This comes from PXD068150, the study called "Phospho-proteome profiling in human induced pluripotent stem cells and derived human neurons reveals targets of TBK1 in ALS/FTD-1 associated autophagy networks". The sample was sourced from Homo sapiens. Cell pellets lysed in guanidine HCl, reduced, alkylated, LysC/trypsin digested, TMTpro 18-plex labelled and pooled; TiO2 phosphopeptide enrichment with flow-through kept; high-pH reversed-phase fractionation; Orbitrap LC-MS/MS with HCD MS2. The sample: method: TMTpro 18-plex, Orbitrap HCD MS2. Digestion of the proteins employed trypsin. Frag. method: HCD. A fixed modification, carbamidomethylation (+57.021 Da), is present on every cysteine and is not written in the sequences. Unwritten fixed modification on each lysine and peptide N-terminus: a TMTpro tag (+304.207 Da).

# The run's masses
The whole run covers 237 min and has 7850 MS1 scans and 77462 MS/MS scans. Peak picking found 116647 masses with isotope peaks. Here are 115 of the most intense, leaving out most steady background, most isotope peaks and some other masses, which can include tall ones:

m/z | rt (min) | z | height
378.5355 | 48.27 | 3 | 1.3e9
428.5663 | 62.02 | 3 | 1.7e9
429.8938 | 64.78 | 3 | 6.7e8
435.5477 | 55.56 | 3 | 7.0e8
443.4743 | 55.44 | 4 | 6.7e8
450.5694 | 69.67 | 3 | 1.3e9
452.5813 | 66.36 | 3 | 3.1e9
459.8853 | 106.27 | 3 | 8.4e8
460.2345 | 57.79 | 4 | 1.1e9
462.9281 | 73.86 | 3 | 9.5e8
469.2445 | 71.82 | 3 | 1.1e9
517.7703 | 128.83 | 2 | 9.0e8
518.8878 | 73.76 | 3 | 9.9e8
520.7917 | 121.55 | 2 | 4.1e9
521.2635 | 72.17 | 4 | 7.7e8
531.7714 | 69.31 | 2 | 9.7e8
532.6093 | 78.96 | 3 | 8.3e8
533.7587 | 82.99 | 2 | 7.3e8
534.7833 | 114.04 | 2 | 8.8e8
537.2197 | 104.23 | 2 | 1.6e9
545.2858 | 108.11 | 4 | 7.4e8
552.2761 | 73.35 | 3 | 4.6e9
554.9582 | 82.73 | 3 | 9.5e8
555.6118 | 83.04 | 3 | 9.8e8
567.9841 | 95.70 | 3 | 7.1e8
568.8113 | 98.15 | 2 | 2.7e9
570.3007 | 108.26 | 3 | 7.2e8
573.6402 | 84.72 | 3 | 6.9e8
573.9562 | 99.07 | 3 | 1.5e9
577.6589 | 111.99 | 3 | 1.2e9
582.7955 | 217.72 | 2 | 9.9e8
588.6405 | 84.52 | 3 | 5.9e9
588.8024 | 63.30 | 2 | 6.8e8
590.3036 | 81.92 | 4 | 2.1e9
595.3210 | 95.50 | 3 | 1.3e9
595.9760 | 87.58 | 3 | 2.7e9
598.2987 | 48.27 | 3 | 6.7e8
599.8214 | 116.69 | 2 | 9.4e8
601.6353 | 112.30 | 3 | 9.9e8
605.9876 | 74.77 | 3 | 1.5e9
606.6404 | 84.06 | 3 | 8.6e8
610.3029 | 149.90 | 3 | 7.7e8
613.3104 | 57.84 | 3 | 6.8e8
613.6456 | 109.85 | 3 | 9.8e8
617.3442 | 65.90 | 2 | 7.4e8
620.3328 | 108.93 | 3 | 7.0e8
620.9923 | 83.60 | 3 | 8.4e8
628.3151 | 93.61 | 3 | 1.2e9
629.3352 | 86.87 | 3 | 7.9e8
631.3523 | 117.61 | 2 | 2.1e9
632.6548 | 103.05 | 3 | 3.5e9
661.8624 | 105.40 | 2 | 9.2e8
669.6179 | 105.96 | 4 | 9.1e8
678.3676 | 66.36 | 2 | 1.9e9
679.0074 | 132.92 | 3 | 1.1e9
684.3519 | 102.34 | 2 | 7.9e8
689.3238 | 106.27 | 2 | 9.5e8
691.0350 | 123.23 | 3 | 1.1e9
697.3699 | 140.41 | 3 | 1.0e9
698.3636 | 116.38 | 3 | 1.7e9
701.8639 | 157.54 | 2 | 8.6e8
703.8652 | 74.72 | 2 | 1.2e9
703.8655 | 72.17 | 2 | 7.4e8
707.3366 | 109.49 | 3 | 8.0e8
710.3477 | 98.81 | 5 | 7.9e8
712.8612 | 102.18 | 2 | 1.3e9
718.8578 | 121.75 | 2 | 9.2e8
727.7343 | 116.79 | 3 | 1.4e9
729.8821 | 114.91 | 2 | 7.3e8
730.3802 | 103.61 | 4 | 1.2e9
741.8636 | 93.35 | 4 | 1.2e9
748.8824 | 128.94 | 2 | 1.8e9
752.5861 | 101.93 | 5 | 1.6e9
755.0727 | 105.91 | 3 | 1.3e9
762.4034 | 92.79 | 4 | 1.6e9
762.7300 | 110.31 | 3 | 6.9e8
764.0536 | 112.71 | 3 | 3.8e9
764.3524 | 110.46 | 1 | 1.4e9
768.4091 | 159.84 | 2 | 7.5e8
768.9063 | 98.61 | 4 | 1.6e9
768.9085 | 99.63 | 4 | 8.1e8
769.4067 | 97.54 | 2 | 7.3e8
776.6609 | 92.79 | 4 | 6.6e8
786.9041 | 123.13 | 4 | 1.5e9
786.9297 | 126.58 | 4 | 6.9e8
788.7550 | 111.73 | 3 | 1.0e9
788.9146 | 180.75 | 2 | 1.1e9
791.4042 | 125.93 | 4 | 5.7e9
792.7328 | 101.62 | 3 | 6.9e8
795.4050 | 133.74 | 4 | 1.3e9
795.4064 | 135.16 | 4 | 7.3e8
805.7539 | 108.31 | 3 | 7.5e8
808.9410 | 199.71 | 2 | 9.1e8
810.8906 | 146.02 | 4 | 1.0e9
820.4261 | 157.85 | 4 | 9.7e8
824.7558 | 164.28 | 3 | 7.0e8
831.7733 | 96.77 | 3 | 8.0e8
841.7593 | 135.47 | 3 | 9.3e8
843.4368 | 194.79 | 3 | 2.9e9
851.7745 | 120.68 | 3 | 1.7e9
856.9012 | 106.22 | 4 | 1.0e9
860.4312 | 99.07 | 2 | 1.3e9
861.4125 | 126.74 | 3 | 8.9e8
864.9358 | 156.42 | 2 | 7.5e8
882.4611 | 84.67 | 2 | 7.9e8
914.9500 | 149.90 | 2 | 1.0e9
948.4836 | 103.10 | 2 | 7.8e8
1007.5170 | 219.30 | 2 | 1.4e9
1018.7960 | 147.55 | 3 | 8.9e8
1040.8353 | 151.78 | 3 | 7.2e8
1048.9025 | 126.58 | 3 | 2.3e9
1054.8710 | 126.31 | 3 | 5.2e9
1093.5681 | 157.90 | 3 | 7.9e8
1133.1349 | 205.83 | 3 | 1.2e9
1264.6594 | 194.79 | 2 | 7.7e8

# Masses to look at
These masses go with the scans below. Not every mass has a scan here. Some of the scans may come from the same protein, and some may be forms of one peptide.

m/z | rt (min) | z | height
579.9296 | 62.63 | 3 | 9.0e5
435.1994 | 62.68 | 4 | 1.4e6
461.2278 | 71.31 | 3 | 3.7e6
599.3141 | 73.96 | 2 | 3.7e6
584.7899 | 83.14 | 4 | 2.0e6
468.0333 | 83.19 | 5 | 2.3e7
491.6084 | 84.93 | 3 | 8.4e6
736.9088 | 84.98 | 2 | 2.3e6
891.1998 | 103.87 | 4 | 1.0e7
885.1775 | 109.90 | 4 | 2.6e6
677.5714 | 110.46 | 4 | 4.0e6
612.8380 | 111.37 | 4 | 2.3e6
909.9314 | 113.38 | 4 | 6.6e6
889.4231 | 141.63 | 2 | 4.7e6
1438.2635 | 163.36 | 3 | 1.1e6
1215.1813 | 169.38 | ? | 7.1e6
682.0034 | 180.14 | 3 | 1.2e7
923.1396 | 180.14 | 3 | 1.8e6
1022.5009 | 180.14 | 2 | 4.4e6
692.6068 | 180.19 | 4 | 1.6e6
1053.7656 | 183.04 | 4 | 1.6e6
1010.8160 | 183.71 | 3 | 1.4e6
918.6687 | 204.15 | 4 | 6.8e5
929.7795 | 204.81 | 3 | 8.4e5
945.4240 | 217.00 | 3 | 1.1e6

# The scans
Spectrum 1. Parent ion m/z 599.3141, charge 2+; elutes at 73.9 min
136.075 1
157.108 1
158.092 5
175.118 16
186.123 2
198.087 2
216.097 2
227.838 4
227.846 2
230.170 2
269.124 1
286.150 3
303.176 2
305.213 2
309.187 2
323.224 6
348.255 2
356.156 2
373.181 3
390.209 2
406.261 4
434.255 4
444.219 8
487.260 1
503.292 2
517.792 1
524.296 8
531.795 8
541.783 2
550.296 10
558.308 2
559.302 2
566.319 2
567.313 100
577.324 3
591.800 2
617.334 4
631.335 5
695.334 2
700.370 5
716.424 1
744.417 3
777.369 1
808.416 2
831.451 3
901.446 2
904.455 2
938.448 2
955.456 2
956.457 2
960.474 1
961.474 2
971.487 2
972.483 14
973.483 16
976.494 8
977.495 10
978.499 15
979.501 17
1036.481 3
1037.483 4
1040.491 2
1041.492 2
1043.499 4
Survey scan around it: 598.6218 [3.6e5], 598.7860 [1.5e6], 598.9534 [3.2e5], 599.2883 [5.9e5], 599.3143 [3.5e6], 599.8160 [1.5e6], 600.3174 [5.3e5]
Annotated peaks: [(157.108, "y1-H2O"), (158.092, "y1-NH3"), (175.118, "y1"), (286.150, "y2-NH3"), (303.176, "y2"), (305.213, "cleaved tag"), (373.181, "y3-NH3"), (390.209, "y3"), (406.261, "a1"), (434.255, "b1"), (503.292, "y4"), (567.313, "precursor-CH4SO++"), (617.334, "y5"), (631.335, "b3-CH4SO"), (695.334, "b3"), (700.370, "y6-CH4SO"), (744.417, "b4-CH4SO"), (808.416, "b4"), (831.451, "b5-CH4SO")]
Assignment: EM[Oxidation]NLSQR, 90%
Source protein: Probable ATP-dependent RNA helicase DHX37 (DHX37, Q8IY37)

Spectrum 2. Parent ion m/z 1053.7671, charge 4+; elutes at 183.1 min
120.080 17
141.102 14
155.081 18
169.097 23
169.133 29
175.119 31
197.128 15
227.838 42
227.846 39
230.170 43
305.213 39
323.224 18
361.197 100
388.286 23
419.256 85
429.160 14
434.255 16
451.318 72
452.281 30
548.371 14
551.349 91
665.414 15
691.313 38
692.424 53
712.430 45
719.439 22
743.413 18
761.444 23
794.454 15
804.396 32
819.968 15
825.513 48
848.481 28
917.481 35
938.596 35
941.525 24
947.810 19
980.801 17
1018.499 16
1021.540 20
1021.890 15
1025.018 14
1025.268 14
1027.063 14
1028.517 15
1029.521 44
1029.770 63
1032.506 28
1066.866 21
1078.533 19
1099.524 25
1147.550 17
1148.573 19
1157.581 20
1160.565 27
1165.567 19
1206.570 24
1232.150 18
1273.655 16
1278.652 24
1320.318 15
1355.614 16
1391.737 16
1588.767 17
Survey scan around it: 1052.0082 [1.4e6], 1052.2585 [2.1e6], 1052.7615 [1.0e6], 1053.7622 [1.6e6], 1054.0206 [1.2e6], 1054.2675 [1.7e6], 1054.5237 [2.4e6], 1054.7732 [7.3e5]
Annotated peaks: [(175.119, "y1"), (305.213, "cleaved tag"), (361.197, "y2"), (434.255, "b1"), (691.313, "y5"), (804.396, "y6"), (917.481, "y7"), (1032.506, "y8"), (1160.565, "y9"), (1273.655, "y10"), (1588.767, "y13")]
Assignment: ELQKKEEENADS[Phospho]DDEGELQDLLSQDWR, 90%
Source protein: Zinc finger protein 830 (ZNF830, Q96NB3)

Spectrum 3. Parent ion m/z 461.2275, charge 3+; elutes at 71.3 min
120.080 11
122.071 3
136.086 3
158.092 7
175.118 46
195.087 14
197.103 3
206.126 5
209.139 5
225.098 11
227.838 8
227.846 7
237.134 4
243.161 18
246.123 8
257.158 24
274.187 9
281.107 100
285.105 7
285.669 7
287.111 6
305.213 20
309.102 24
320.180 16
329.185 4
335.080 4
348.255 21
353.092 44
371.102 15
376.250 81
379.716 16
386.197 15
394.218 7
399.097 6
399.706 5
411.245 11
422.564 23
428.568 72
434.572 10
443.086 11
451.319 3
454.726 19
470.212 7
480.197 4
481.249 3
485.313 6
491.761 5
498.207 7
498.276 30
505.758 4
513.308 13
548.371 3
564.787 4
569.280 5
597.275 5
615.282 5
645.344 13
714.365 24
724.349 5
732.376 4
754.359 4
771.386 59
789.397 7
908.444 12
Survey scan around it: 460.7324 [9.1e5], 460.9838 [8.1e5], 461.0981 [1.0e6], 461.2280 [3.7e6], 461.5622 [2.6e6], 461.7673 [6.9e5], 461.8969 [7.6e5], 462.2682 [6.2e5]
Annotated peaks: [(120.080, "F immonium"), (158.092, "y1-NH3"), (175.118, "y1"), (195.087, "HG internal"), (197.103, "SH-CO internal"), (206.126, "y3++"), (209.139, "HV-CO internal"), (225.098, "SH internal"), (237.134, "HV internal"), (257.158, "b2++"), (274.187, "y2"), (285.669, "b3++"), (305.213, "cleaved tag"), (320.180, "b4-H3PO4++"), (348.255, "a1"), (376.250, "b1"), (386.197, "y7-H3PO4++"), (394.218, "y3-NH3"), (411.245, "y3"), (428.568, "precursor-H3PO4+++"), (454.726, "y8-H3PO4++"), (481.249, "y4-NH3"), (485.313, "a2"), (498.276, "y4"), (505.758, "b7-H3PO4++"), (513.308, "b2"), (645.344, "y5"), (714.365, "y6-H3PO4"), (771.386, "y7-H3PO4"), (908.444, "y8-H3PO4")]
Assignment: AHGS[Phospho]FSHVR, 99%
Source protein: EH domain-binding protein 1-like protein 1 (EHBP1L1, Q8N3D4)

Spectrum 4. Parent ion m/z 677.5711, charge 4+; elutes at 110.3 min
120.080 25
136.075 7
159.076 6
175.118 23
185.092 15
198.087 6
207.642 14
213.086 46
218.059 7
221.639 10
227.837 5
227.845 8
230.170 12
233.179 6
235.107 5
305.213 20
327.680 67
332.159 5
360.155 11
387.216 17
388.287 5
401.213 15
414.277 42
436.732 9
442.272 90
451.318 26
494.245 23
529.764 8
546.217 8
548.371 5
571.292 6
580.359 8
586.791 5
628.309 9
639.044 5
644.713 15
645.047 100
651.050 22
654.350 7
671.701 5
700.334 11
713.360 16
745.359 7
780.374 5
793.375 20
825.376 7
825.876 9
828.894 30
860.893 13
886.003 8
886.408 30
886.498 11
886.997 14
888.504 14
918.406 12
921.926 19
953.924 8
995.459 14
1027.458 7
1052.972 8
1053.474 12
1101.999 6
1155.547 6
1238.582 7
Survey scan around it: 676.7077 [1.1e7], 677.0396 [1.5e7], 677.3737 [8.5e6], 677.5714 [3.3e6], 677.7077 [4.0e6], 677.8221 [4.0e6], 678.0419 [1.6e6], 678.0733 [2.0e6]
Annotated peaks: [(120.080, "F immonium"), (175.118, "y1"), (221.639, "b1++"), (305.213, "cleaved tag"), (327.680, "b3++"), (360.155, "PDF internal"), (401.213, "b4++"), (414.277, "a1"), (436.732, "b5++"), (442.272, "b1"), (494.245, "b6++"), (529.764, "b7++"), (546.217, "PDFAD internal"), (571.292, "y4-NH3"), (586.791, "y9++"), (654.350, "b3"), (700.334, "y5-NH3"), (713.360, "y12-CH4SO++"), (745.359, "y12++"), (825.376, "b12++"), (825.876, "b12++ 13C"), (828.894, "y14-CH4SO++"), (860.893, "y14++"), (886.408, "y15-CH4SO++"), (918.406, "y15++"), (921.926, "y16-CH4SO++"), (953.924, "y16++"), (995.459, "y17-CH4SO++"), (1027.458, "y17++"), (1155.547, "y9-NH3")]
Assignment: HPDFADACGLM[Oxidation]NNNIEEQRR, 99%
Source protein: Dynamin-1-like protein (DNM1L, O00429)

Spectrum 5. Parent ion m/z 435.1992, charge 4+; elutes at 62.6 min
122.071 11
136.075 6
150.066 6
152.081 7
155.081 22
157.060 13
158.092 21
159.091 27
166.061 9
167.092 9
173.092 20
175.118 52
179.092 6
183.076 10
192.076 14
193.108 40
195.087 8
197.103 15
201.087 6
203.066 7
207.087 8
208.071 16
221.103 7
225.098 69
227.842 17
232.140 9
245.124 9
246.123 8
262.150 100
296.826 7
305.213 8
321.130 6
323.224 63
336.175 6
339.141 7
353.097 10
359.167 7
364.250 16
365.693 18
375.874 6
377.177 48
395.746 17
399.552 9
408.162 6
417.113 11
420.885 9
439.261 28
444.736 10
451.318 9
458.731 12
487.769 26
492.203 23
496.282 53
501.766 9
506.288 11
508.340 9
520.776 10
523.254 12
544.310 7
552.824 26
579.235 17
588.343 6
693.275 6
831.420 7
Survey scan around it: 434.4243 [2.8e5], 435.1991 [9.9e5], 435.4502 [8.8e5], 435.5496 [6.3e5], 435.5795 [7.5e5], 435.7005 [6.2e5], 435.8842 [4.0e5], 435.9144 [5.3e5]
Annotated peaks: [(158.092, "y1-NH3"), (159.091, "W immonium"), (175.118, "y1"), (245.124, "y2-NH3"), (262.150, "y2"), (305.213, "cleaved tag"), (321.130, "HNS-H2O internal"), (339.141, "HNS internal"), (359.167, "y3-H2O"), (364.250, "a1"), (365.693, "b4++"), (377.177, "y3"), (458.731, "b5++"), (492.203, "y4"), (523.254, "b6++"), (579.235, "y5"), (693.275, "y6")]
Assignment: SHNSWENSDDSR, 99%
Source protein: Echinoderm microtubule-associated protein-like 4 (EML4, Q9HC35)

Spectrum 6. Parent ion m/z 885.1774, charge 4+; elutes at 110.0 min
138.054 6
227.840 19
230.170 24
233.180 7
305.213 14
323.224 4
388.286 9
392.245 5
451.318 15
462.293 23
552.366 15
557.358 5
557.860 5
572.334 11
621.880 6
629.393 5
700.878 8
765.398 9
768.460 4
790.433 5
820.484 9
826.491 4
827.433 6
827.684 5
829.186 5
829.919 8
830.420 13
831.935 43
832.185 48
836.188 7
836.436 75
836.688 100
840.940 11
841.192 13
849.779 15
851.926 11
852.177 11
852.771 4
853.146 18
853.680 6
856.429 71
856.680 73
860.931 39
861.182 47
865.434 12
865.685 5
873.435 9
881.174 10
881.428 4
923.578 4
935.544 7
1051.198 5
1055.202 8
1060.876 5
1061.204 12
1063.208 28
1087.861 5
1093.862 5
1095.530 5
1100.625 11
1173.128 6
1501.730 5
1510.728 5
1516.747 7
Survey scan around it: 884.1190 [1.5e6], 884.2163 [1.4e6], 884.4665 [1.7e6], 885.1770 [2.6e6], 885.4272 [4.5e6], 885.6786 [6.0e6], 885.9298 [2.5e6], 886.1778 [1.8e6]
Annotated peaks: [(305.213, "cleaved tag"), (451.318, "y1"), (462.293, "b3++"), (552.366, "y2"), (557.358, "y4++"), (557.860, "y4++ 13C"), (621.880, "y5++"), (700.878, "b8++"), (765.398, "b9++"), (829.919, "b10++"), (830.420, "b10++ 13C"), (873.435, "b11++"), (923.578, "b3")]
Assignment: KADSSSSEEESSS[Phospho]S[Phospho]EEEKTK, 30%; KADSSSSEEESS[Phospho]S[Phospho]SEEEKTK, 25%; KADSSSSEEESS[Phospho]SS[Phospho]EEEKTK, 15%; KADSSSSEEES[Phospho]S[Phospho]SSEEEKTK, 5%
Positional isomers that this scan does not fully resolve.
Source protein: Nucleolar and coiled-body phosphoprotein 1 (NOLC1, Q14978), if the peptide is right

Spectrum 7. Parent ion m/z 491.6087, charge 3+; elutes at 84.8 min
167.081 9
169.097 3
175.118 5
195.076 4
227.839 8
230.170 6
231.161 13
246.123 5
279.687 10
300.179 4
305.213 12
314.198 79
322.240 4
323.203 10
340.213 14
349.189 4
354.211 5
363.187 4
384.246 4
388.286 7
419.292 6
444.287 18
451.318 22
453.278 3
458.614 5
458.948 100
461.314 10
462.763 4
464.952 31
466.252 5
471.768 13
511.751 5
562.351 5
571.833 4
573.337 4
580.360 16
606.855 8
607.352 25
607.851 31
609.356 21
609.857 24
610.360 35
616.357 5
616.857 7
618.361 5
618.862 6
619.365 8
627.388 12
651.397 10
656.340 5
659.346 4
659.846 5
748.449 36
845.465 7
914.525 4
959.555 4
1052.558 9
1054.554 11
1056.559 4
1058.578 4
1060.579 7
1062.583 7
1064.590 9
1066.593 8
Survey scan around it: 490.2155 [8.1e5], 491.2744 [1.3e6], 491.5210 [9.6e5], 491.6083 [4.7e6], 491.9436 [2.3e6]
Annotated peaks: [(169.097, "PA internal"), (231.161, "b1++"), (279.687, "b2++"), (305.213, "cleaved tag"), (314.198, "b3-H3PO4++"), (363.187, "b3++"), (451.318, "y1"), (458.948, "precursor-H3PO4+++"), (461.314, "b1"), (462.763, "b6-H3PO4++"), (511.751, "b6++"), (562.351, "y2-H2O"), (580.360, "y2"), (627.388, "b3-H3PO4"), (651.397, "y3"), (748.449, "y4"), (914.525, "y6-H3PO4")]
Assignment: RPS[Phospho]PAEK, 99%
Source protein: Echinoderm microtubule-associated protein-like 4 (EML4, Q9HC35)

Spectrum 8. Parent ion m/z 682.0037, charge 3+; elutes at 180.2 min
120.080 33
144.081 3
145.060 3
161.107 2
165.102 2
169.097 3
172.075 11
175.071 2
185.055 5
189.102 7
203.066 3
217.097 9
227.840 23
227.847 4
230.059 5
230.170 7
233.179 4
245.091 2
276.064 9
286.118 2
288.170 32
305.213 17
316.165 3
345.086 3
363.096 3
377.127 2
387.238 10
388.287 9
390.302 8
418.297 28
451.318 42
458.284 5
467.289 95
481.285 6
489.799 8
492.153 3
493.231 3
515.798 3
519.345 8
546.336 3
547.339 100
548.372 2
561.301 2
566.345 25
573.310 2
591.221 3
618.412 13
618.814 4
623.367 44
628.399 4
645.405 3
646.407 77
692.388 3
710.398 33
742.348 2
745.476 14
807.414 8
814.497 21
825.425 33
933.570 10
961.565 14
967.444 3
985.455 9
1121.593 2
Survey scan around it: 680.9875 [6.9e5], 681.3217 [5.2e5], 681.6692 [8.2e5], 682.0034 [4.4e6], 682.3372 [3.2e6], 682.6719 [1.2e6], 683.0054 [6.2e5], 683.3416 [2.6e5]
Annotated peaks: [(120.080, "F immonium"), (145.060, "SG internal"), (175.071, "DS-CO internal"), (185.055, "DS-H2O internal"), (203.066, "DS internal"), (276.064, "CD internal"), (305.213, "cleaved tag"), (345.086, "CDS-H2O internal"), (363.096, "CDS internal"), (390.302, "a1"), (418.297, "b1"), (451.318, "y1"), (493.231, "y6++"), (519.345, "a2"), (547.339, "b2"), (566.345, "y2"), (618.412, "a3"), (623.367, "y3"), (628.399, "b3-H2O"), (646.407, "b3"), (692.388, "y4-H2O"), (710.398, "y4"), (745.476, "b4"), (807.414, "y5-H2O"), (814.497, "b5-H3PO4"), (825.425, "y5"), (961.565, "b6-H3PO4"), (967.444, "y6-H2O"), (985.455, "y6"), (1121.593, "b7-H3PO4")]
Assignment: LEVVS[Phospho]FCDSGDK, 99%
Source protein: ATPase family AAA domain-containing protein 2B (ATAD2B, Q9ULI0)

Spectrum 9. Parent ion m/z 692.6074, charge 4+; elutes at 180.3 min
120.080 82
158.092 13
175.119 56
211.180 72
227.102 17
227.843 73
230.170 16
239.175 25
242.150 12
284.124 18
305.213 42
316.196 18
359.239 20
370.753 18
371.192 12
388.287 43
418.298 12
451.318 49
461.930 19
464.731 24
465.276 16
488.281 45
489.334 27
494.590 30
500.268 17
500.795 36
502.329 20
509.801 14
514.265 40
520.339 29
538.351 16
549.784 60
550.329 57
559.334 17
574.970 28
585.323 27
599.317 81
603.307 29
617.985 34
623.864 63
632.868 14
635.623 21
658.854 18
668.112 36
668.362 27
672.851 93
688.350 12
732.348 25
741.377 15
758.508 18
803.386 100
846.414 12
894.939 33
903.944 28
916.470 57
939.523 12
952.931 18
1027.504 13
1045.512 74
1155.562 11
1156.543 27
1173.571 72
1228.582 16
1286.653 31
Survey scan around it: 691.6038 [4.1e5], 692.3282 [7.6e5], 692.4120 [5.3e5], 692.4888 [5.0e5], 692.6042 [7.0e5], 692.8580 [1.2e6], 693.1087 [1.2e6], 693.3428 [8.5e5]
Annotated peaks: [(120.080, "F immonium"), (158.092, "y1-NH3"), (175.119, "y1"), (242.150, "LQ internal"), (305.213, "cleaved tag"), (316.196, "b3-H3PO4++"), (359.239, "y3"), (371.192, "LQE internal"), (464.731, "b5++"), (465.276, "b6-H3PO4++"), (488.281, "y4"), (494.590, "b10+++"), (500.795, "b7-H3PO4++"), (514.265, "b6++"), (549.784, "b7++"), (550.329, "b8-H3PO4++"), (574.970, "b12+++"), (599.317, "b8++"), (603.307, "y5"), (617.985, "b13+++"), (623.864, "b9-H3PO4++"), (668.112, "precursor-H3PO4++++"), (668.362, "precursor-H3PO4++++ 13C"), (672.851, "b9++"), (688.350, "precursor-NH3++++"), (732.348, "y6"), (741.377, "b10++"), (803.386, "y7"), (916.470, "y8"), (1027.504, "y9-H2O"), (1045.512, "y9"), (1155.562, "y10-H2O"), (1156.543, "y10-NH3"), (1173.571, "y10"), (1286.653, "y11")]
Assignment: RTS[Phospho]AQVAVFHLQEIAEDELAR, 70%; RT[Phospho]SAQVAVFHLQEIAEDELAR, 25%
Positional isomers that this scan does not fully resolve.
Source protein: Zinc finger protein 512B (ZNF512B, Q96KM6)

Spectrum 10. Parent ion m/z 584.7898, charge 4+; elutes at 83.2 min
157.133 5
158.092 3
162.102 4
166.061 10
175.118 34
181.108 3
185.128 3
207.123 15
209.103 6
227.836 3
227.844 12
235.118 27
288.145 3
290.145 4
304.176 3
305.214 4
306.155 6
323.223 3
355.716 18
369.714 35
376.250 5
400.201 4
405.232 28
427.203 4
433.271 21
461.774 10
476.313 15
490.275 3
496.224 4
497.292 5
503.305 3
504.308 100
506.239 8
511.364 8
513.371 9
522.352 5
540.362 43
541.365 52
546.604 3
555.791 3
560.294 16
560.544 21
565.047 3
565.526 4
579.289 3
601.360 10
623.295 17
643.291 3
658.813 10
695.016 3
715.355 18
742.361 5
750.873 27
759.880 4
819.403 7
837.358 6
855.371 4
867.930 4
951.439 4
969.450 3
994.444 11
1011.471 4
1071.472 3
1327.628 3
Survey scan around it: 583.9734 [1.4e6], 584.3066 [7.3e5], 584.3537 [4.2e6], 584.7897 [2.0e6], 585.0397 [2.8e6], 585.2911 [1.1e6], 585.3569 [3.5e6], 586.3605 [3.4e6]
Annotated peaks: [(157.133, "AL-CO internal"), (158.092, "y1-NH3"), (175.118, "y1"), (181.108, "HA-CO internal"), (185.128, "AL internal"), (207.123, "PH-CO internal"), (209.103, "HA internal"), (235.118, "PH internal"), (290.145, "y2"), (304.176, "RF internal"), (305.214, "cleaved tag"), (306.155, "APH internal"), (369.714, "b5++"), (376.250, "b1"), (400.201, "y6-H3PO4++"), (405.232, "b6++"), (427.203, "y3"), (433.271, "b2"), (461.774, "b7++"), (476.313, "a3"), (490.275, "PHALA internal"), (496.224, "y4-H3PO4"), (497.292, "b8++"), (504.308, "b3"), (506.239, "y8-H3PO4++"), (560.294, "precursor-H3PO4++++"), (560.544, "precursor-H3PO4++++ 13C"), (601.360, "b4"), (623.295, "y10-H3PO4++"), (643.291, "y5-H3PO4"), (658.813, "y11-H3PO4++"), (715.355, "y12-H3PO4++"), (750.873, "y13-H3PO4++"), (819.403, "y14-H3PO4++"), (867.930, "y15-H3PO4++"), (1011.471, "y8-H3PO4")]
Assignment: AGAPHALAPHPDRFS[Phospho]HDR, 99%
Source protein: Ubiquitin carboxyl-terminal hydrolase 42 (USP42, Q9H9J4)

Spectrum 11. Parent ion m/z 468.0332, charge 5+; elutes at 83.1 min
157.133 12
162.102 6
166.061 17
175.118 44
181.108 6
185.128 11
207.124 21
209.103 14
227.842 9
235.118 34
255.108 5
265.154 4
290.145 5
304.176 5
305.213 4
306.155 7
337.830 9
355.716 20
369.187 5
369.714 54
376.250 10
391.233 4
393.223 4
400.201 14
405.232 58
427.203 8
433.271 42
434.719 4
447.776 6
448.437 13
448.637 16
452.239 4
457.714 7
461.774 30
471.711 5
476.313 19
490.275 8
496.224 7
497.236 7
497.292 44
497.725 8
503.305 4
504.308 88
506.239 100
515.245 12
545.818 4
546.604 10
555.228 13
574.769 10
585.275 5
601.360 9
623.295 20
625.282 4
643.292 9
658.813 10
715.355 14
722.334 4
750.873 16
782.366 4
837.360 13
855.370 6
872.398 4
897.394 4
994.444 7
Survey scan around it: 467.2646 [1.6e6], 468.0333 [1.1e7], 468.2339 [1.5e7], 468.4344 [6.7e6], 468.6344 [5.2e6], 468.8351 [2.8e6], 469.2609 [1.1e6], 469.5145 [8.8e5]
The same neutral mass as scan 10, in a different charge state and at about the same time. Recurring here: that scan's b4, b5++, b6++, b7++, b8++, y1, y2 and y3.
Annotated peaks: [(157.133, "AL-CO internal"), (175.118, "y1"), (181.108, "HA-CO internal"), (185.128, "AL internal"), (207.124, "PH-CO internal"), (209.103, "HA internal"), (235.118, "PH internal"), (290.145, "y2"), (304.176, "RF internal"), (305.213, "cleaved tag"), (306.155, "APH internal"), (369.187, "PDR internal"), (369.714, "b5++"), (376.250, "b1"), (393.223, "HALA internal"), (400.201, "y6-H3PO4++"), (405.232, "b6++"), (427.203, "y3"), (433.271, "b2"), (448.437, "precursor-H3PO4^5"), (448.637, "precursor-H3PO4^5 13C"), (457.714, "y7-H3PO4++"), (461.774, "b7++"), (476.313, "a3"), (490.275, "PHALA internal"), (496.224, "y4-H3PO4"), (497.292, "b8++"), (504.308, "b3"), (506.239, "y8-H3PO4++"), (545.818, "b9++"), (555.228, "y8++"), (574.769, "y9-H3PO4++"), (601.360, "b4"), (623.295, "y10-H3PO4++"), (643.292, "y5-H3PO4"), (658.813, "y11-H3PO4++"), (715.355, "y12-H3PO4++"), (750.873, "y13-H3PO4++")]
Assignment: AGAPHALAPHPDRFS[Phospho]HDR, 99%
Source protein: Ubiquitin carboxyl-terminal hydrolase 42 (USP42, Q9H9J4)

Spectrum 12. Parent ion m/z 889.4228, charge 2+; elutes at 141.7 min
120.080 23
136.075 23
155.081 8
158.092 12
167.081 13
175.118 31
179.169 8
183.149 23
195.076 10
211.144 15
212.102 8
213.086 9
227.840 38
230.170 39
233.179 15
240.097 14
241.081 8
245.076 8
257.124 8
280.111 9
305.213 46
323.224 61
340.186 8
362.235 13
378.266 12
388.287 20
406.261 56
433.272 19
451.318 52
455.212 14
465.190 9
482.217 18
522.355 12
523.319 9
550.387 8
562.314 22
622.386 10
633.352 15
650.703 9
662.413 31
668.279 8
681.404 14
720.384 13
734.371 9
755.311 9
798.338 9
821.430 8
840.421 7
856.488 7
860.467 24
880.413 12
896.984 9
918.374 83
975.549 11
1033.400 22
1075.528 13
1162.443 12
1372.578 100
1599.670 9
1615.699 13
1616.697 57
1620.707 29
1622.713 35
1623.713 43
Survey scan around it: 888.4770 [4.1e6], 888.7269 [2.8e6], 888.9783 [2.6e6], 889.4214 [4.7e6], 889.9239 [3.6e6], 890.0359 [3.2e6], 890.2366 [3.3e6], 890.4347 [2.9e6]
Annotated peaks: [(120.080, "F immonium"), (136.075, "Y immonium"), (158.092, "y1-NH3"), (175.118, "y1"), (305.213, "cleaved tag"), (340.186, "PLE internal"), (378.266, "a1"), (406.261, "b1"), (455.212, "PLED internal"), (465.190, "y3-NH3"), (482.217, "y3"), (668.279, "y5"), (755.311, "y6"), (860.467, "b5"), (880.413, "precursor-H2O++"), (918.374, "y7"), (1033.400, "y8"), (1162.443, "y9"), (1372.578, "y11")]
Assignment: TPLEDYSGECFR, 99%
Source protein: Probable ATP-dependent RNA helicase DHX37 (DHX37, Q8IY37)

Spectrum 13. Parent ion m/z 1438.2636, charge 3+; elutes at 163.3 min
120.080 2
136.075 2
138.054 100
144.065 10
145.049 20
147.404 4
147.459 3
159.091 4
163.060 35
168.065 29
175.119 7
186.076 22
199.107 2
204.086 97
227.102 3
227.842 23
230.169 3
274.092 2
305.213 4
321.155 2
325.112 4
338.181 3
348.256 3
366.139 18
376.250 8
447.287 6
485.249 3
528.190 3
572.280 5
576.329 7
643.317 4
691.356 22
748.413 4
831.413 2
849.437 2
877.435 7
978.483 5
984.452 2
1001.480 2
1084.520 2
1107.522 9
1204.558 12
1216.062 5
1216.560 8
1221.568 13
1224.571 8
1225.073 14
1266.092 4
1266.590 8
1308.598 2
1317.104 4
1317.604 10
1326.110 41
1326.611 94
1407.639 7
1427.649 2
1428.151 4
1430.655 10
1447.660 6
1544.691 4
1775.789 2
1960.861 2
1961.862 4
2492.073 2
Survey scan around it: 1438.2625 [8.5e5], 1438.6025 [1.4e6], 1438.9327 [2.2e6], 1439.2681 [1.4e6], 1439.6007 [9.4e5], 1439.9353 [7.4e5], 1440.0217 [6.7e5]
Annotated peaks: [(120.080, "F immonium"), (136.075, "Y immonium"), (138.054, "ox HexNAc fragment"), (144.065, "ox HexNAc fragment"), (159.091, "W immonium"), (168.065, "ox HexNAc-2H2O"), (175.119, "y1"), (186.076, "ox HexNAc-H2O"), (199.107, "PE-CO internal"), (204.086, "ox HexNAc"), (227.102, "PE internal"), (305.213, "cleaved tag"), (321.155, "y2-NH3"), (338.181, "y2"), (348.256, "a1"), (366.139, "ox HexHexNAc"), (376.250, "b1"), (447.287, "b2"), (485.249, "y3"), (528.190, "ox Hex2HexNAc"), (572.280, "y4"), (576.329, "b3"), (643.317, "y5"), (691.356, "b4"), (849.437, "a5"), (877.435, "b5"), (978.483, "b6"), (984.452, "y8-NH3"), (1001.480, "y8"), (1107.522, "b7"), (1221.568, "b8"), (1224.571, "Y0++"), (1225.073, "Y0++ 13C"), (1326.110, "Y1++"), (1326.611, "Y1++ 13C"), (1427.649, "Y2++"), (1428.151, "Y2++ 13C"), (1447.660, "b10")]
Assignment: AAEDWTENPEPFNASFYR with an N-glycan of about 1865 Da, composition not settled, 90%
Source protein: Voltage-dependent calcium channel subunit alpha-2/delta-2 (CACNA2D2, Q9NY47)

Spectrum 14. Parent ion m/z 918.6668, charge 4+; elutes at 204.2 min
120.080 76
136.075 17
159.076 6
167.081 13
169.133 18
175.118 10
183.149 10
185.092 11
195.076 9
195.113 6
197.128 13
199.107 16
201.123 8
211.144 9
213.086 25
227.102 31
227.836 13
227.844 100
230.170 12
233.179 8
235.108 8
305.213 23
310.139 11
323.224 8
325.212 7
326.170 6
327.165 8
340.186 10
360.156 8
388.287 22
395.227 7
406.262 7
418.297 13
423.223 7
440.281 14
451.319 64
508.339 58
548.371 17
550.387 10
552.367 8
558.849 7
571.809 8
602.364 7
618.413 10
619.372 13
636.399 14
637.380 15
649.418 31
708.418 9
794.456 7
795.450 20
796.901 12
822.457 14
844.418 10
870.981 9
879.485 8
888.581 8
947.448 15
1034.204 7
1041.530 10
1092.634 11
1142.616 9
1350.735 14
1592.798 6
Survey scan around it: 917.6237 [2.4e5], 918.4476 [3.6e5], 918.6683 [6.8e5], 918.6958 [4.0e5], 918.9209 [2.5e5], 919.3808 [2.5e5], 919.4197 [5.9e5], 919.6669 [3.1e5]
Annotated peaks: none
Assignment: no reliable match

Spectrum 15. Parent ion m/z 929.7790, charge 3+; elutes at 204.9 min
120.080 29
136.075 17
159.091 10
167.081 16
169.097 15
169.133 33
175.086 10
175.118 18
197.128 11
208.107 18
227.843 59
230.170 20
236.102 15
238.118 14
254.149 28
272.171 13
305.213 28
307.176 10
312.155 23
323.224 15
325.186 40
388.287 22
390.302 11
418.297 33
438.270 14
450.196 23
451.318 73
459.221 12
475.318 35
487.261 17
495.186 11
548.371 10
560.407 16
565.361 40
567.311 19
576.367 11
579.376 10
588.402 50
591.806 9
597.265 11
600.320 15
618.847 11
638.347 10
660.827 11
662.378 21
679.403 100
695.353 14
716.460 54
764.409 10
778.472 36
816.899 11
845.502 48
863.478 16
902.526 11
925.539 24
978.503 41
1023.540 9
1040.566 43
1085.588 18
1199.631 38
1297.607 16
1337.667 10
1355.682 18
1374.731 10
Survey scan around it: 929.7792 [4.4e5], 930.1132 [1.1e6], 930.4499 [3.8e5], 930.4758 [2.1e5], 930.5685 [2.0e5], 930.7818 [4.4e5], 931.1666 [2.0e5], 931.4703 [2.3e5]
Annotated peaks: [(120.080, "F immonium"), (169.133, "PV-CO internal"), (197.128, "PV internal"), (305.213, "cleaved tag"), (312.155, "PVD internal"), (390.302, "a1"), (418.297, "b1"), (451.318, "y1"), (459.221, "PVDF internal"), (475.318, "b2"), (560.407, "a3"), (565.361, "y2"), (588.402, "b3"), (618.847, "y8++"), (662.378, "y3-NH3"), (679.403, "y3"), (716.460, "b4"), (778.472, "y4"), (845.502, "b5"), (902.526, "b6"), (925.539, "y5"), (1023.540, "y6-NH3"), (1040.566, "y6"), (1085.588, "b8-H3PO4"), (1199.631, "b9-H3PO4"), (1297.607, "b9")]
Assignment: LGLQEGS[Phospho]NNSS[Phospho]PVDFVNNK, 90%; LGLQEGS[Phospho]NNS[Phospho]SPVDFVNNK, 5%
Positional isomers that this scan does not fully resolve.
Source protein: Sperm-associated antigen 5 (SPAG5, Q96R06)

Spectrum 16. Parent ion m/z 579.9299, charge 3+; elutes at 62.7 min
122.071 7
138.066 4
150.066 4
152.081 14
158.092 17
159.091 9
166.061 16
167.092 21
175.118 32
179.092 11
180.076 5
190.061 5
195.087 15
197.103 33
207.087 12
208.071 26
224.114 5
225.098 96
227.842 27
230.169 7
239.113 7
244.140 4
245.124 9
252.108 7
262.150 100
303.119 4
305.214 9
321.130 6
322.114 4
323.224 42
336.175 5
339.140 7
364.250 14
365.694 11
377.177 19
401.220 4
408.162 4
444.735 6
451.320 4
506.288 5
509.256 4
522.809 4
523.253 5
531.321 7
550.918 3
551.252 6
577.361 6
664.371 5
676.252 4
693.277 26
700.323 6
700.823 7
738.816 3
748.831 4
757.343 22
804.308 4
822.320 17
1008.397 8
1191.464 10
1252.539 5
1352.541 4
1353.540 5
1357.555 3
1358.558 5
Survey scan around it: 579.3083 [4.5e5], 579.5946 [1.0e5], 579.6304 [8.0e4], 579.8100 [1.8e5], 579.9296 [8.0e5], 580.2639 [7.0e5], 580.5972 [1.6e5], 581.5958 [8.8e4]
Same neutral mass as scan 5, in a different charge state and at about the same time. Shared peaks include scan 5's b4++, b6++, y1, y2, y3 and y6.
Annotated peaks: [(158.092, "y1-NH3"), (159.091, "W immonium"), (175.118, "y1"), (244.140, "y2-H2O"), (245.124, "y2-NH3"), (262.150, "y2"), (305.214, "cleaved tag"), (321.130, "HNS-H2O internal"), (339.140, "HNS internal"), (364.250, "a1"), (365.694, "b4++"), (377.177, "y3"), (523.253, "b6++"), (676.252, "y6-NH3"), (693.277, "y6"), (738.816, "b10++"), (804.308, "y7-H2O"), (822.320, "y7"), (1008.397, "y8"), (1191.464, "y10-H2O")]
Assignment: SHNSWENSDDSR, 99%
Source protein: Echinoderm microtubule-associated protein-like 4 (EML4, Q9HC35)

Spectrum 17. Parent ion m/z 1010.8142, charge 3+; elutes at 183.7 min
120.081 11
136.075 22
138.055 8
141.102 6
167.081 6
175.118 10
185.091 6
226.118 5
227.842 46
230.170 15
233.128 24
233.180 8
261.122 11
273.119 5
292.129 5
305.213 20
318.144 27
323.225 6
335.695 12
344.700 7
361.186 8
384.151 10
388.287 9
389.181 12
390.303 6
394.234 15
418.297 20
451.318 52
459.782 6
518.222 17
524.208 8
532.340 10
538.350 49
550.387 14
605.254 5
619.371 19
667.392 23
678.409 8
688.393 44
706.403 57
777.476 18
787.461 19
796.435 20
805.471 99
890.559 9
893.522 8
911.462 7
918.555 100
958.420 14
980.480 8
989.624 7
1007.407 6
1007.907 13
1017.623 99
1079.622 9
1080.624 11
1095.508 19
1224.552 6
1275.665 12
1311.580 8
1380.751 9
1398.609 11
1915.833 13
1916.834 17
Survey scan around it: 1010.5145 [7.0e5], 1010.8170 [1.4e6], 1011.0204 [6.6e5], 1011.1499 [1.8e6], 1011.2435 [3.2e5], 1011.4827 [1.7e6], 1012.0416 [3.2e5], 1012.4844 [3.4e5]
Annotated peaks: [(136.075, "Y immonium"), (233.128, "PY-CO internal"), (261.122, "PY internal"), (292.129, "YGA internal"), (305.213, "cleaved tag"), (318.144, "PYG internal"), (389.181, "PYGA internal"), (390.303, "a1"), (418.297, "b1"), (451.318, "y1"), (518.222, "PYGAE internal"), (532.340, "b2"), (538.350, "y2"), (605.254, "PYGAES internal"), (619.371, "b3"), (667.392, "y3"), (678.409, "a4"), (688.393, "b4-H2O"), (706.403, "b4"), (777.476, "a5"), (787.461, "b5-H2O"), (796.435, "y4"), (805.471, "b5"), (890.559, "a6"), (911.462, "y5"), (918.555, "b6"), (958.420, "y15-H3PO4++"), (980.480, "y6-H3PO4"), (989.624, "a7"), (1007.407, "y15++"), (1007.907, "y15++ 13C"), (1017.623, "b7"), (1095.508, "y7-H3PO4"), (1224.552, "y8-H3PO4"), (1311.580, "y9-H3PO4"), (1398.609, "y10-H3PO4"), (1915.833, "y15-H3PO4"), (1916.834, "y15-H3PO4 13C")]
Assignment: LNSSVLVPYGAESSEDS[Phospho]DEESK, 98%
Source protein: Ubiquitin carboxyl-terminal hydrolase 42 (USP42, Q9H9J4)

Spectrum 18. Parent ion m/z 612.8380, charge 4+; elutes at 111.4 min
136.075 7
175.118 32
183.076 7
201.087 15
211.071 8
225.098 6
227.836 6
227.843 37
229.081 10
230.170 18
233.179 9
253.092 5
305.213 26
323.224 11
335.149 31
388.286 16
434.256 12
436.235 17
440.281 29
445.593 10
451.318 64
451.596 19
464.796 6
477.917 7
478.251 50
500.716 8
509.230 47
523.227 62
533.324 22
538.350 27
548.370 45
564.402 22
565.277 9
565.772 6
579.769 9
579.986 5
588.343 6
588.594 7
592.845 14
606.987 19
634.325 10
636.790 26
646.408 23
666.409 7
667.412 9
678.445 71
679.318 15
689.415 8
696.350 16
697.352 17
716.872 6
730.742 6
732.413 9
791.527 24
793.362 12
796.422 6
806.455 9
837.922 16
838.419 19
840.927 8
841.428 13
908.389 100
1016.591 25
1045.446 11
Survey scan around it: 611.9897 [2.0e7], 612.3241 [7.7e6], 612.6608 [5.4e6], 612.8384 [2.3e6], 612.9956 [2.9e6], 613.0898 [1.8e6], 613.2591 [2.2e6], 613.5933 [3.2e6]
Annotated peaks: none
Assignment: no reliable match

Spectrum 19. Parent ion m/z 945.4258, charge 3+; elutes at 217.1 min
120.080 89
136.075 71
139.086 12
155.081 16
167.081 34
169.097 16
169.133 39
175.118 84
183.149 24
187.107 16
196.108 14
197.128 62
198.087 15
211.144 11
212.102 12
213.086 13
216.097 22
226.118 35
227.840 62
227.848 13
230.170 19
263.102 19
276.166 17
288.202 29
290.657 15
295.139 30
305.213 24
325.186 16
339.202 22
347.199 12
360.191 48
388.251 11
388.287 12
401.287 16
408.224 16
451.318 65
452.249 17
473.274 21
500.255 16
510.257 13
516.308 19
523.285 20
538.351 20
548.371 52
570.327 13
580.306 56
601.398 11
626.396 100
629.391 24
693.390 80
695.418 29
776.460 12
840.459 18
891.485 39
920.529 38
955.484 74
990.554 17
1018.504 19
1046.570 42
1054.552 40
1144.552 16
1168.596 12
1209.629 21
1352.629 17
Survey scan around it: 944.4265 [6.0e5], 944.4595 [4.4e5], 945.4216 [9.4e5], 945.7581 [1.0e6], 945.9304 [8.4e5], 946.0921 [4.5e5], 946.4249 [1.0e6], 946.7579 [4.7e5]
Annotated peaks: [(120.080, "F immonium"), (136.075, "Y immonium"), (175.118, "y1"), (198.087, "NT-H2O internal"), (216.097, "NT internal"), (226.118, "PQ internal"), (263.102, "FD internal"), (288.202, "y2"), (305.213, "cleaved tag"), (339.202, "PQL internal"), (401.287, "y3"), (452.249, "b1"), (516.308, "b3-CH4SO"), (523.285, "b2"), (580.306, "b3"), (626.396, "y5"), (629.391, "b4-CH4SO"), (693.390, "b4"), (695.418, "y6-H3PO4"), (776.460, "b5-CH4SO"), (840.459, "b5"), (891.485, "b6-CH4SO"), (920.529, "y8-H3PO4"), (955.484, "b6"), (990.554, "b7-CH4SO"), (1018.504, "y8"), (1054.552, "b7"), (1144.552, "y10-H3PO4"), (1168.596, "b8")]
Assignment: M[Oxidation]AGIFDVNTCYGS[Phospho]PQS[Phospho]PQLIR, 98%
Source protein: Nucleoporin NDC1 (NDC1, Q9BTX1)

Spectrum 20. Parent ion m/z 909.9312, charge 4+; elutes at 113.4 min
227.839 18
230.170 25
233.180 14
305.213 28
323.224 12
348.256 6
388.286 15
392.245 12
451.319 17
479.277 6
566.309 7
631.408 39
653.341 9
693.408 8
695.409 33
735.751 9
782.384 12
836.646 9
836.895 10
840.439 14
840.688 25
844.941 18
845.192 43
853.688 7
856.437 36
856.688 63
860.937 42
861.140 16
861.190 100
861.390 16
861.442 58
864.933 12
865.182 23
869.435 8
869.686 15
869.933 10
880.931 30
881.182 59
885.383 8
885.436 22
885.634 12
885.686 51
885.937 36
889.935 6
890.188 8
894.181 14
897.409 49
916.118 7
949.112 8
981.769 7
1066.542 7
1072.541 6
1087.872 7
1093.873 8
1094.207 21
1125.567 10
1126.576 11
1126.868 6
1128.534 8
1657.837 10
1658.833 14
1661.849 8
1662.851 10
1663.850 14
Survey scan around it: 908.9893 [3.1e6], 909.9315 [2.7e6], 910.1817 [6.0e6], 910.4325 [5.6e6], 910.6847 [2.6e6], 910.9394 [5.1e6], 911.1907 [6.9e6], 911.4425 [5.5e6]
Annotated peaks: [(305.213, "cleaved tag"), (392.245, "b1"), (451.319, "y1"), (479.277, "b2"), (566.309, "b3"), (631.408, "y3-CH4SO"), (653.341, "b4"), (695.409, "y3"), (782.384, "b5"), (885.436, "precursor-H3PO4++++"), (885.686, "precursor-H3PO4++++ 13C"), (885.937, "precursor-H3PO4++++ 13C2"), (897.409, "b6")]
Assignment: SSSSEDSS[Phospho]S[Phospho]DEEEEQKKPM[Oxidation]K, 40%; SSSSEDS[Phospho]SS[Phospho]DEEEEQKKPM[Oxidation]K, 25%; SSSSEDS[Phospho]S[Phospho]SDEEEEQKKPM[Oxidation]K, 25%
Positional isomers that this scan does not fully resolve.
Source protein: Nucleolar and coiled-body phosphoprotein 1 (NOLC1, Q14978)

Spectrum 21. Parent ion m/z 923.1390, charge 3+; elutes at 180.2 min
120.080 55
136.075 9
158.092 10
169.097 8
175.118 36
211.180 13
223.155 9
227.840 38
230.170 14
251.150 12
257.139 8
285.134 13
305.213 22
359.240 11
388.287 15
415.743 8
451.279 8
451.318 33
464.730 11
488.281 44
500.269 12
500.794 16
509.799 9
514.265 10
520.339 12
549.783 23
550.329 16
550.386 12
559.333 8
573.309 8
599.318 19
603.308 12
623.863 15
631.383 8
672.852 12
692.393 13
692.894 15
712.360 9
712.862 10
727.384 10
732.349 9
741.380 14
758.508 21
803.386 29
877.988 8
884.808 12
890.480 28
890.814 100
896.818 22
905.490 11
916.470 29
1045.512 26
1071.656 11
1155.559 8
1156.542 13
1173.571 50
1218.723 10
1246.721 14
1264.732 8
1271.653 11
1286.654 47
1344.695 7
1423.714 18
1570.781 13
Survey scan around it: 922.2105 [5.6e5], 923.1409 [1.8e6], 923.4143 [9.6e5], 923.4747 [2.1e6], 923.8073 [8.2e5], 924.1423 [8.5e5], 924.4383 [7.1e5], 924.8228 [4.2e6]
Annotated peaks: [(120.080, "F immonium"), (158.092, "y1-NH3"), (175.118, "y1"), (223.155, "HL-CO internal"), (251.150, "HL internal"), (257.139, "FH-CO internal"), (285.134, "FH internal"), (305.213, "cleaved tag"), (359.240, "y3"), (415.743, "b5-H3PO4++"), (464.730, "b5++"), (488.281, "y4"), (500.794, "b7-H3PO4++"), (514.265, "b6++"), (549.783, "b7++"), (550.329, "b8-H3PO4++"), (599.318, "b8++"), (603.308, "y5"), (623.863, "b9-H3PO4++"), (631.383, "b3-H3PO4"), (672.852, "b9++"), (692.393, "b10-H3PO4++"), (692.894, "b10-H3PO4++ 13C"), (712.360, "y12++"), (712.862, "y12++ 13C"), (732.349, "y6"), (741.380, "b10++"), (803.386, "y7"), (890.480, "precursor-H3PO4+++"), (916.470, "y8"), (1045.512, "y9"), (1155.559, "y10-H2O"), (1156.542, "y10-NH3"), (1173.571, "y10"), (1246.721, "b9-H3PO4"), (1286.654, "y11"), (1344.695, "b9"), (1423.714, "y12"), (1570.781, "y13")]
Assignment: RTS[Phospho]AQVAVFHLQEIAEDELAR, 65%; RT[Phospho]SAQVAVFHLQEIAEDELAR, 30%
Positional isomers that this scan does not fully resolve.
Source protein: Zinc finger protein 512B (ZNF512B, Q96KM6)

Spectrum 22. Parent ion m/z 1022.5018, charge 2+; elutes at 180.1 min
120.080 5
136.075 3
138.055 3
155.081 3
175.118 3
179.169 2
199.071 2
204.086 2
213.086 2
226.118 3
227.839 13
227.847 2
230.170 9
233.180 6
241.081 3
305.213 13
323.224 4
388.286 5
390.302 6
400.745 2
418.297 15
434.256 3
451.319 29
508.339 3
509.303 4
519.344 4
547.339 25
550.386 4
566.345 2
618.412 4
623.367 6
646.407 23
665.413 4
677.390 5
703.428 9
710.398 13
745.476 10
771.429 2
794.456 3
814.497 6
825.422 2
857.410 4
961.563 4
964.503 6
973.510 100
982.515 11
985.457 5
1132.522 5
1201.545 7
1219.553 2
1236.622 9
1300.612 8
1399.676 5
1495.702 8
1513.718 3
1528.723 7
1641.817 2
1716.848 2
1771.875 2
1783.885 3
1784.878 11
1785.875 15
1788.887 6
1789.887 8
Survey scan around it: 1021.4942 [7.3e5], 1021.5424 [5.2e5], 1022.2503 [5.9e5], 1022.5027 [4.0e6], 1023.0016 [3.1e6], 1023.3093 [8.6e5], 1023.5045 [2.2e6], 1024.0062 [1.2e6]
The same neutral mass as scan 8, at another charge and at about the same time. Recurring here: scan 8's b3, b4, y1, y2, y3, y4, y5 and y6.
Annotated peaks: [(120.080, "F immonium"), (305.213, "cleaved tag"), (390.302, "a1"), (418.297, "b1"), (451.319, "y1"), (519.344, "a2"), (547.339, "b2"), (566.345, "y2"), (618.412, "a3"), (623.367, "y3"), (646.407, "b3"), (710.398, "y4"), (745.476, "b4"), (814.497, "b5-H3PO4"), (825.422, "y5"), (961.563, "b6-H3PO4"), (973.510, "precursor-H3PO4++"), (985.457, "y6"), (1132.522, "y7"), (1236.622, "b8-H3PO4"), (1300.612, "y9-H3PO4"), (1399.676, "y10-H3PO4"), (1495.702, "b11-H3PO4"), (1528.723, "y11-H3PO4")]
Assignment: LEVVS[Phospho]FCDSGDK, 99%
Source protein: ATPase family AAA domain-containing protein 2B (ATAD2B, Q9ULI0)

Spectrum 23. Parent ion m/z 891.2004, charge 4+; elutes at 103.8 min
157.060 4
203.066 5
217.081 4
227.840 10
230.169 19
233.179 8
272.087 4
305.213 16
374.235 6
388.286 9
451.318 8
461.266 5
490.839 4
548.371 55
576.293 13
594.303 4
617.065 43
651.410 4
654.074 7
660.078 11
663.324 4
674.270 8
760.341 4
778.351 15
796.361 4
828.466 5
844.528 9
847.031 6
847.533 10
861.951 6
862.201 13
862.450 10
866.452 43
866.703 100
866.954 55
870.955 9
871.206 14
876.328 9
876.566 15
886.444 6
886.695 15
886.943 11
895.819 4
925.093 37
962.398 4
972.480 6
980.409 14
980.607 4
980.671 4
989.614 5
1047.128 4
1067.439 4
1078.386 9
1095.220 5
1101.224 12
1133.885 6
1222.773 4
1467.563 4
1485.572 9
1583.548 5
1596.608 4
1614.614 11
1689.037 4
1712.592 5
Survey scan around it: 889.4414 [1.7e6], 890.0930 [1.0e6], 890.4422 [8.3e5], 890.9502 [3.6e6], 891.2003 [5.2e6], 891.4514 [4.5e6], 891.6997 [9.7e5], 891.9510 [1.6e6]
Annotated peaks: [(203.066, "SD internal"), (217.081, "SE internal"), (305.213, "cleaved tag"), (451.318, "y1"), (461.266, "b2-H3PO4"), (490.839, "y3++"), (548.371, "y2"), (576.293, "b3-H3PO4"), (617.065, "y8+++"), (660.078, "y9+++"), (663.324, "b4-H3PO4"), (674.270, "b3"), (778.351, "b5-H3PO4"), (828.466, "y14+++"), (866.452, "precursor-H3PO4++++"), (866.703, "precursor-H3PO4++++ 13C"), (866.954, "precursor-H3PO4++++ 13C2"), (876.328, "b5"), (876.566, "y7++"), (886.444, "precursor-H2O++++"), (886.695, "precursor-NH3++++"), (886.943, "precursor-NH3++++ 13C"), (895.819, "y16+++"), (925.093, "y8++"), (980.409, "b7-H3PO4"), (980.607, "y9-H2O++"), (980.671, "y3"), (989.614, "y9++"), (1047.128, "y10++"), (1067.439, "b8-H3PO4"), (1078.386, "b7"), (1222.773, "y5"), (1485.572, "b12-H3PO4"), (1583.548, "b12"), (1614.614, "b13-H3PO4"), (1712.592, "b13")]
Assignment: S[Phospho]SDSDSDSSSEDEPPKNQKPK picked at isotope +1, 80%; SS[Phospho]DSDSDSSSEDEPPKNQKPK picked at isotope +1, 10%
Positional isomers that this scan does not fully resolve.
Source protein: Nucleolar and coiled-body phosphoprotein 1 (NOLC1, Q14978)

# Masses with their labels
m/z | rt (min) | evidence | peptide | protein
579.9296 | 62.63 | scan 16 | SHNSWENSDDSR | EML4
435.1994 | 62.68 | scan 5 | SHNSWENSDDSR | EML4
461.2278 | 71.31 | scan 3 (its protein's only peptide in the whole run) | AHGS[Phospho]FSHVR | EHBP1L1 (rests on one peptide)
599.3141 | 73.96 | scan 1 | EM[Oxidation]NLSQR | DHX37
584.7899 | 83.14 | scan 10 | AGAPHALAPHPDRFS[Phospho]HDR | USP42
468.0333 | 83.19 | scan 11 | AGAPHALAPHPDRFS[Phospho]HDR | USP42
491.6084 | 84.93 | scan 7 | RPS[Phospho]PAEK | EML4
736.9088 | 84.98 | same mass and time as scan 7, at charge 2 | RPS[Phospho]PAEK | EML4
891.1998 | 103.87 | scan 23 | S[Phospho]SDSDSDSSSEDEPPKNQKPK picked at isotope +1 (site uncertain) | NOLC1
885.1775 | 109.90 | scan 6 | KADSSSSEEESSS[Phospho]S[Phospho]EEEKTK (only a guess) | NOLC1, if the peptide is right
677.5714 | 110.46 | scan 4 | HPDFADACGLM[Oxidation]NNNIEEQRR | DNM1L
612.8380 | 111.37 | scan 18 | no label | -
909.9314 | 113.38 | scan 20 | SSSSEDSS[Phospho]S[Phospho]DEEEEQKKPM[Oxidation]K (site uncertain) | NOLC1
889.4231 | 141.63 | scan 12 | TPLEDYSGECFR | DHX37
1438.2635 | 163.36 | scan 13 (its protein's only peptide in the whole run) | AAEDWTENPEPFNASFYR carrying about 1865 Da of N-glycan of unsettled composition | CACNA2D2 (rests on one peptide)
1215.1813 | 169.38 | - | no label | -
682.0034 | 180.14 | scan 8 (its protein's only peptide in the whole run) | LEVVS[Phospho]FCDSGDK | ATAD2B (rests on one peptide)
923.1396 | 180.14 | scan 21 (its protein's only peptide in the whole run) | RTS[Phospho]AQVAVFHLQEIAEDELAR (site uncertain) | ZNF512B (rests on one peptide)
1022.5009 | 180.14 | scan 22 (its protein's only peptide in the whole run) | LEVVS[Phospho]FCDSGDK | ATAD2B (rests on one peptide)
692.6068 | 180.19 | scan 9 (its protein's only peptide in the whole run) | RTS[Phospho]AQVAVFHLQEIAEDELAR (site uncertain) | ZNF512B (rests on one peptide)
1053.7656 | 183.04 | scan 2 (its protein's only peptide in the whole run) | ELQKKEEENADS[Phospho]DDEGELQDLLSQDWR | ZNF830 (rests on one peptide)
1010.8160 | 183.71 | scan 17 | LNSSVLVPYGAESSEDS[Phospho]DEESK | USP42
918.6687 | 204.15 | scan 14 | no label | -
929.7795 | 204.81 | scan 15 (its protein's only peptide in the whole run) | LGLQEGS[Phospho]NNSS[Phospho]PVDFVNNK (site uncertain) | SPAG5 (rests on one peptide)
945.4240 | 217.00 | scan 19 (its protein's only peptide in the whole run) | M[Oxidation]AGIFDVNTCYGS[Phospho]PQS[Phospho]PQLIR | NDC1 (rests on one peptide)

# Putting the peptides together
- Scans 1 and 12: 2 peptides of Probable ATP-dependent RNA helicase DHX37 (DHX37, Q8IY37). These scans cover residues 321-327 and 447-458 of its 1157 residues.
- Scans 5, 7 and 16: 2 peptides of Echinoderm microtubule-associated protein-like 4 (EML4, Q9HC35). These scans cover residues 174-192 of its 981 residues.
- Scans 10, 11 and 17: 2 peptides of Ubiquitin carboxyl-terminal hydrolase 42 (USP42, Q9H9J4). These scans cover residues 599-620 and 1119-1136 of its 1324 residues.
- Scans 20 and 23: 2 peptides of Nucleolar and coiled-body phosphoprotein 1 (NOLC1, Q14978). These scans cover residues 166-186 and 264-283 of its 699 residues. Scan 6 may belong here too.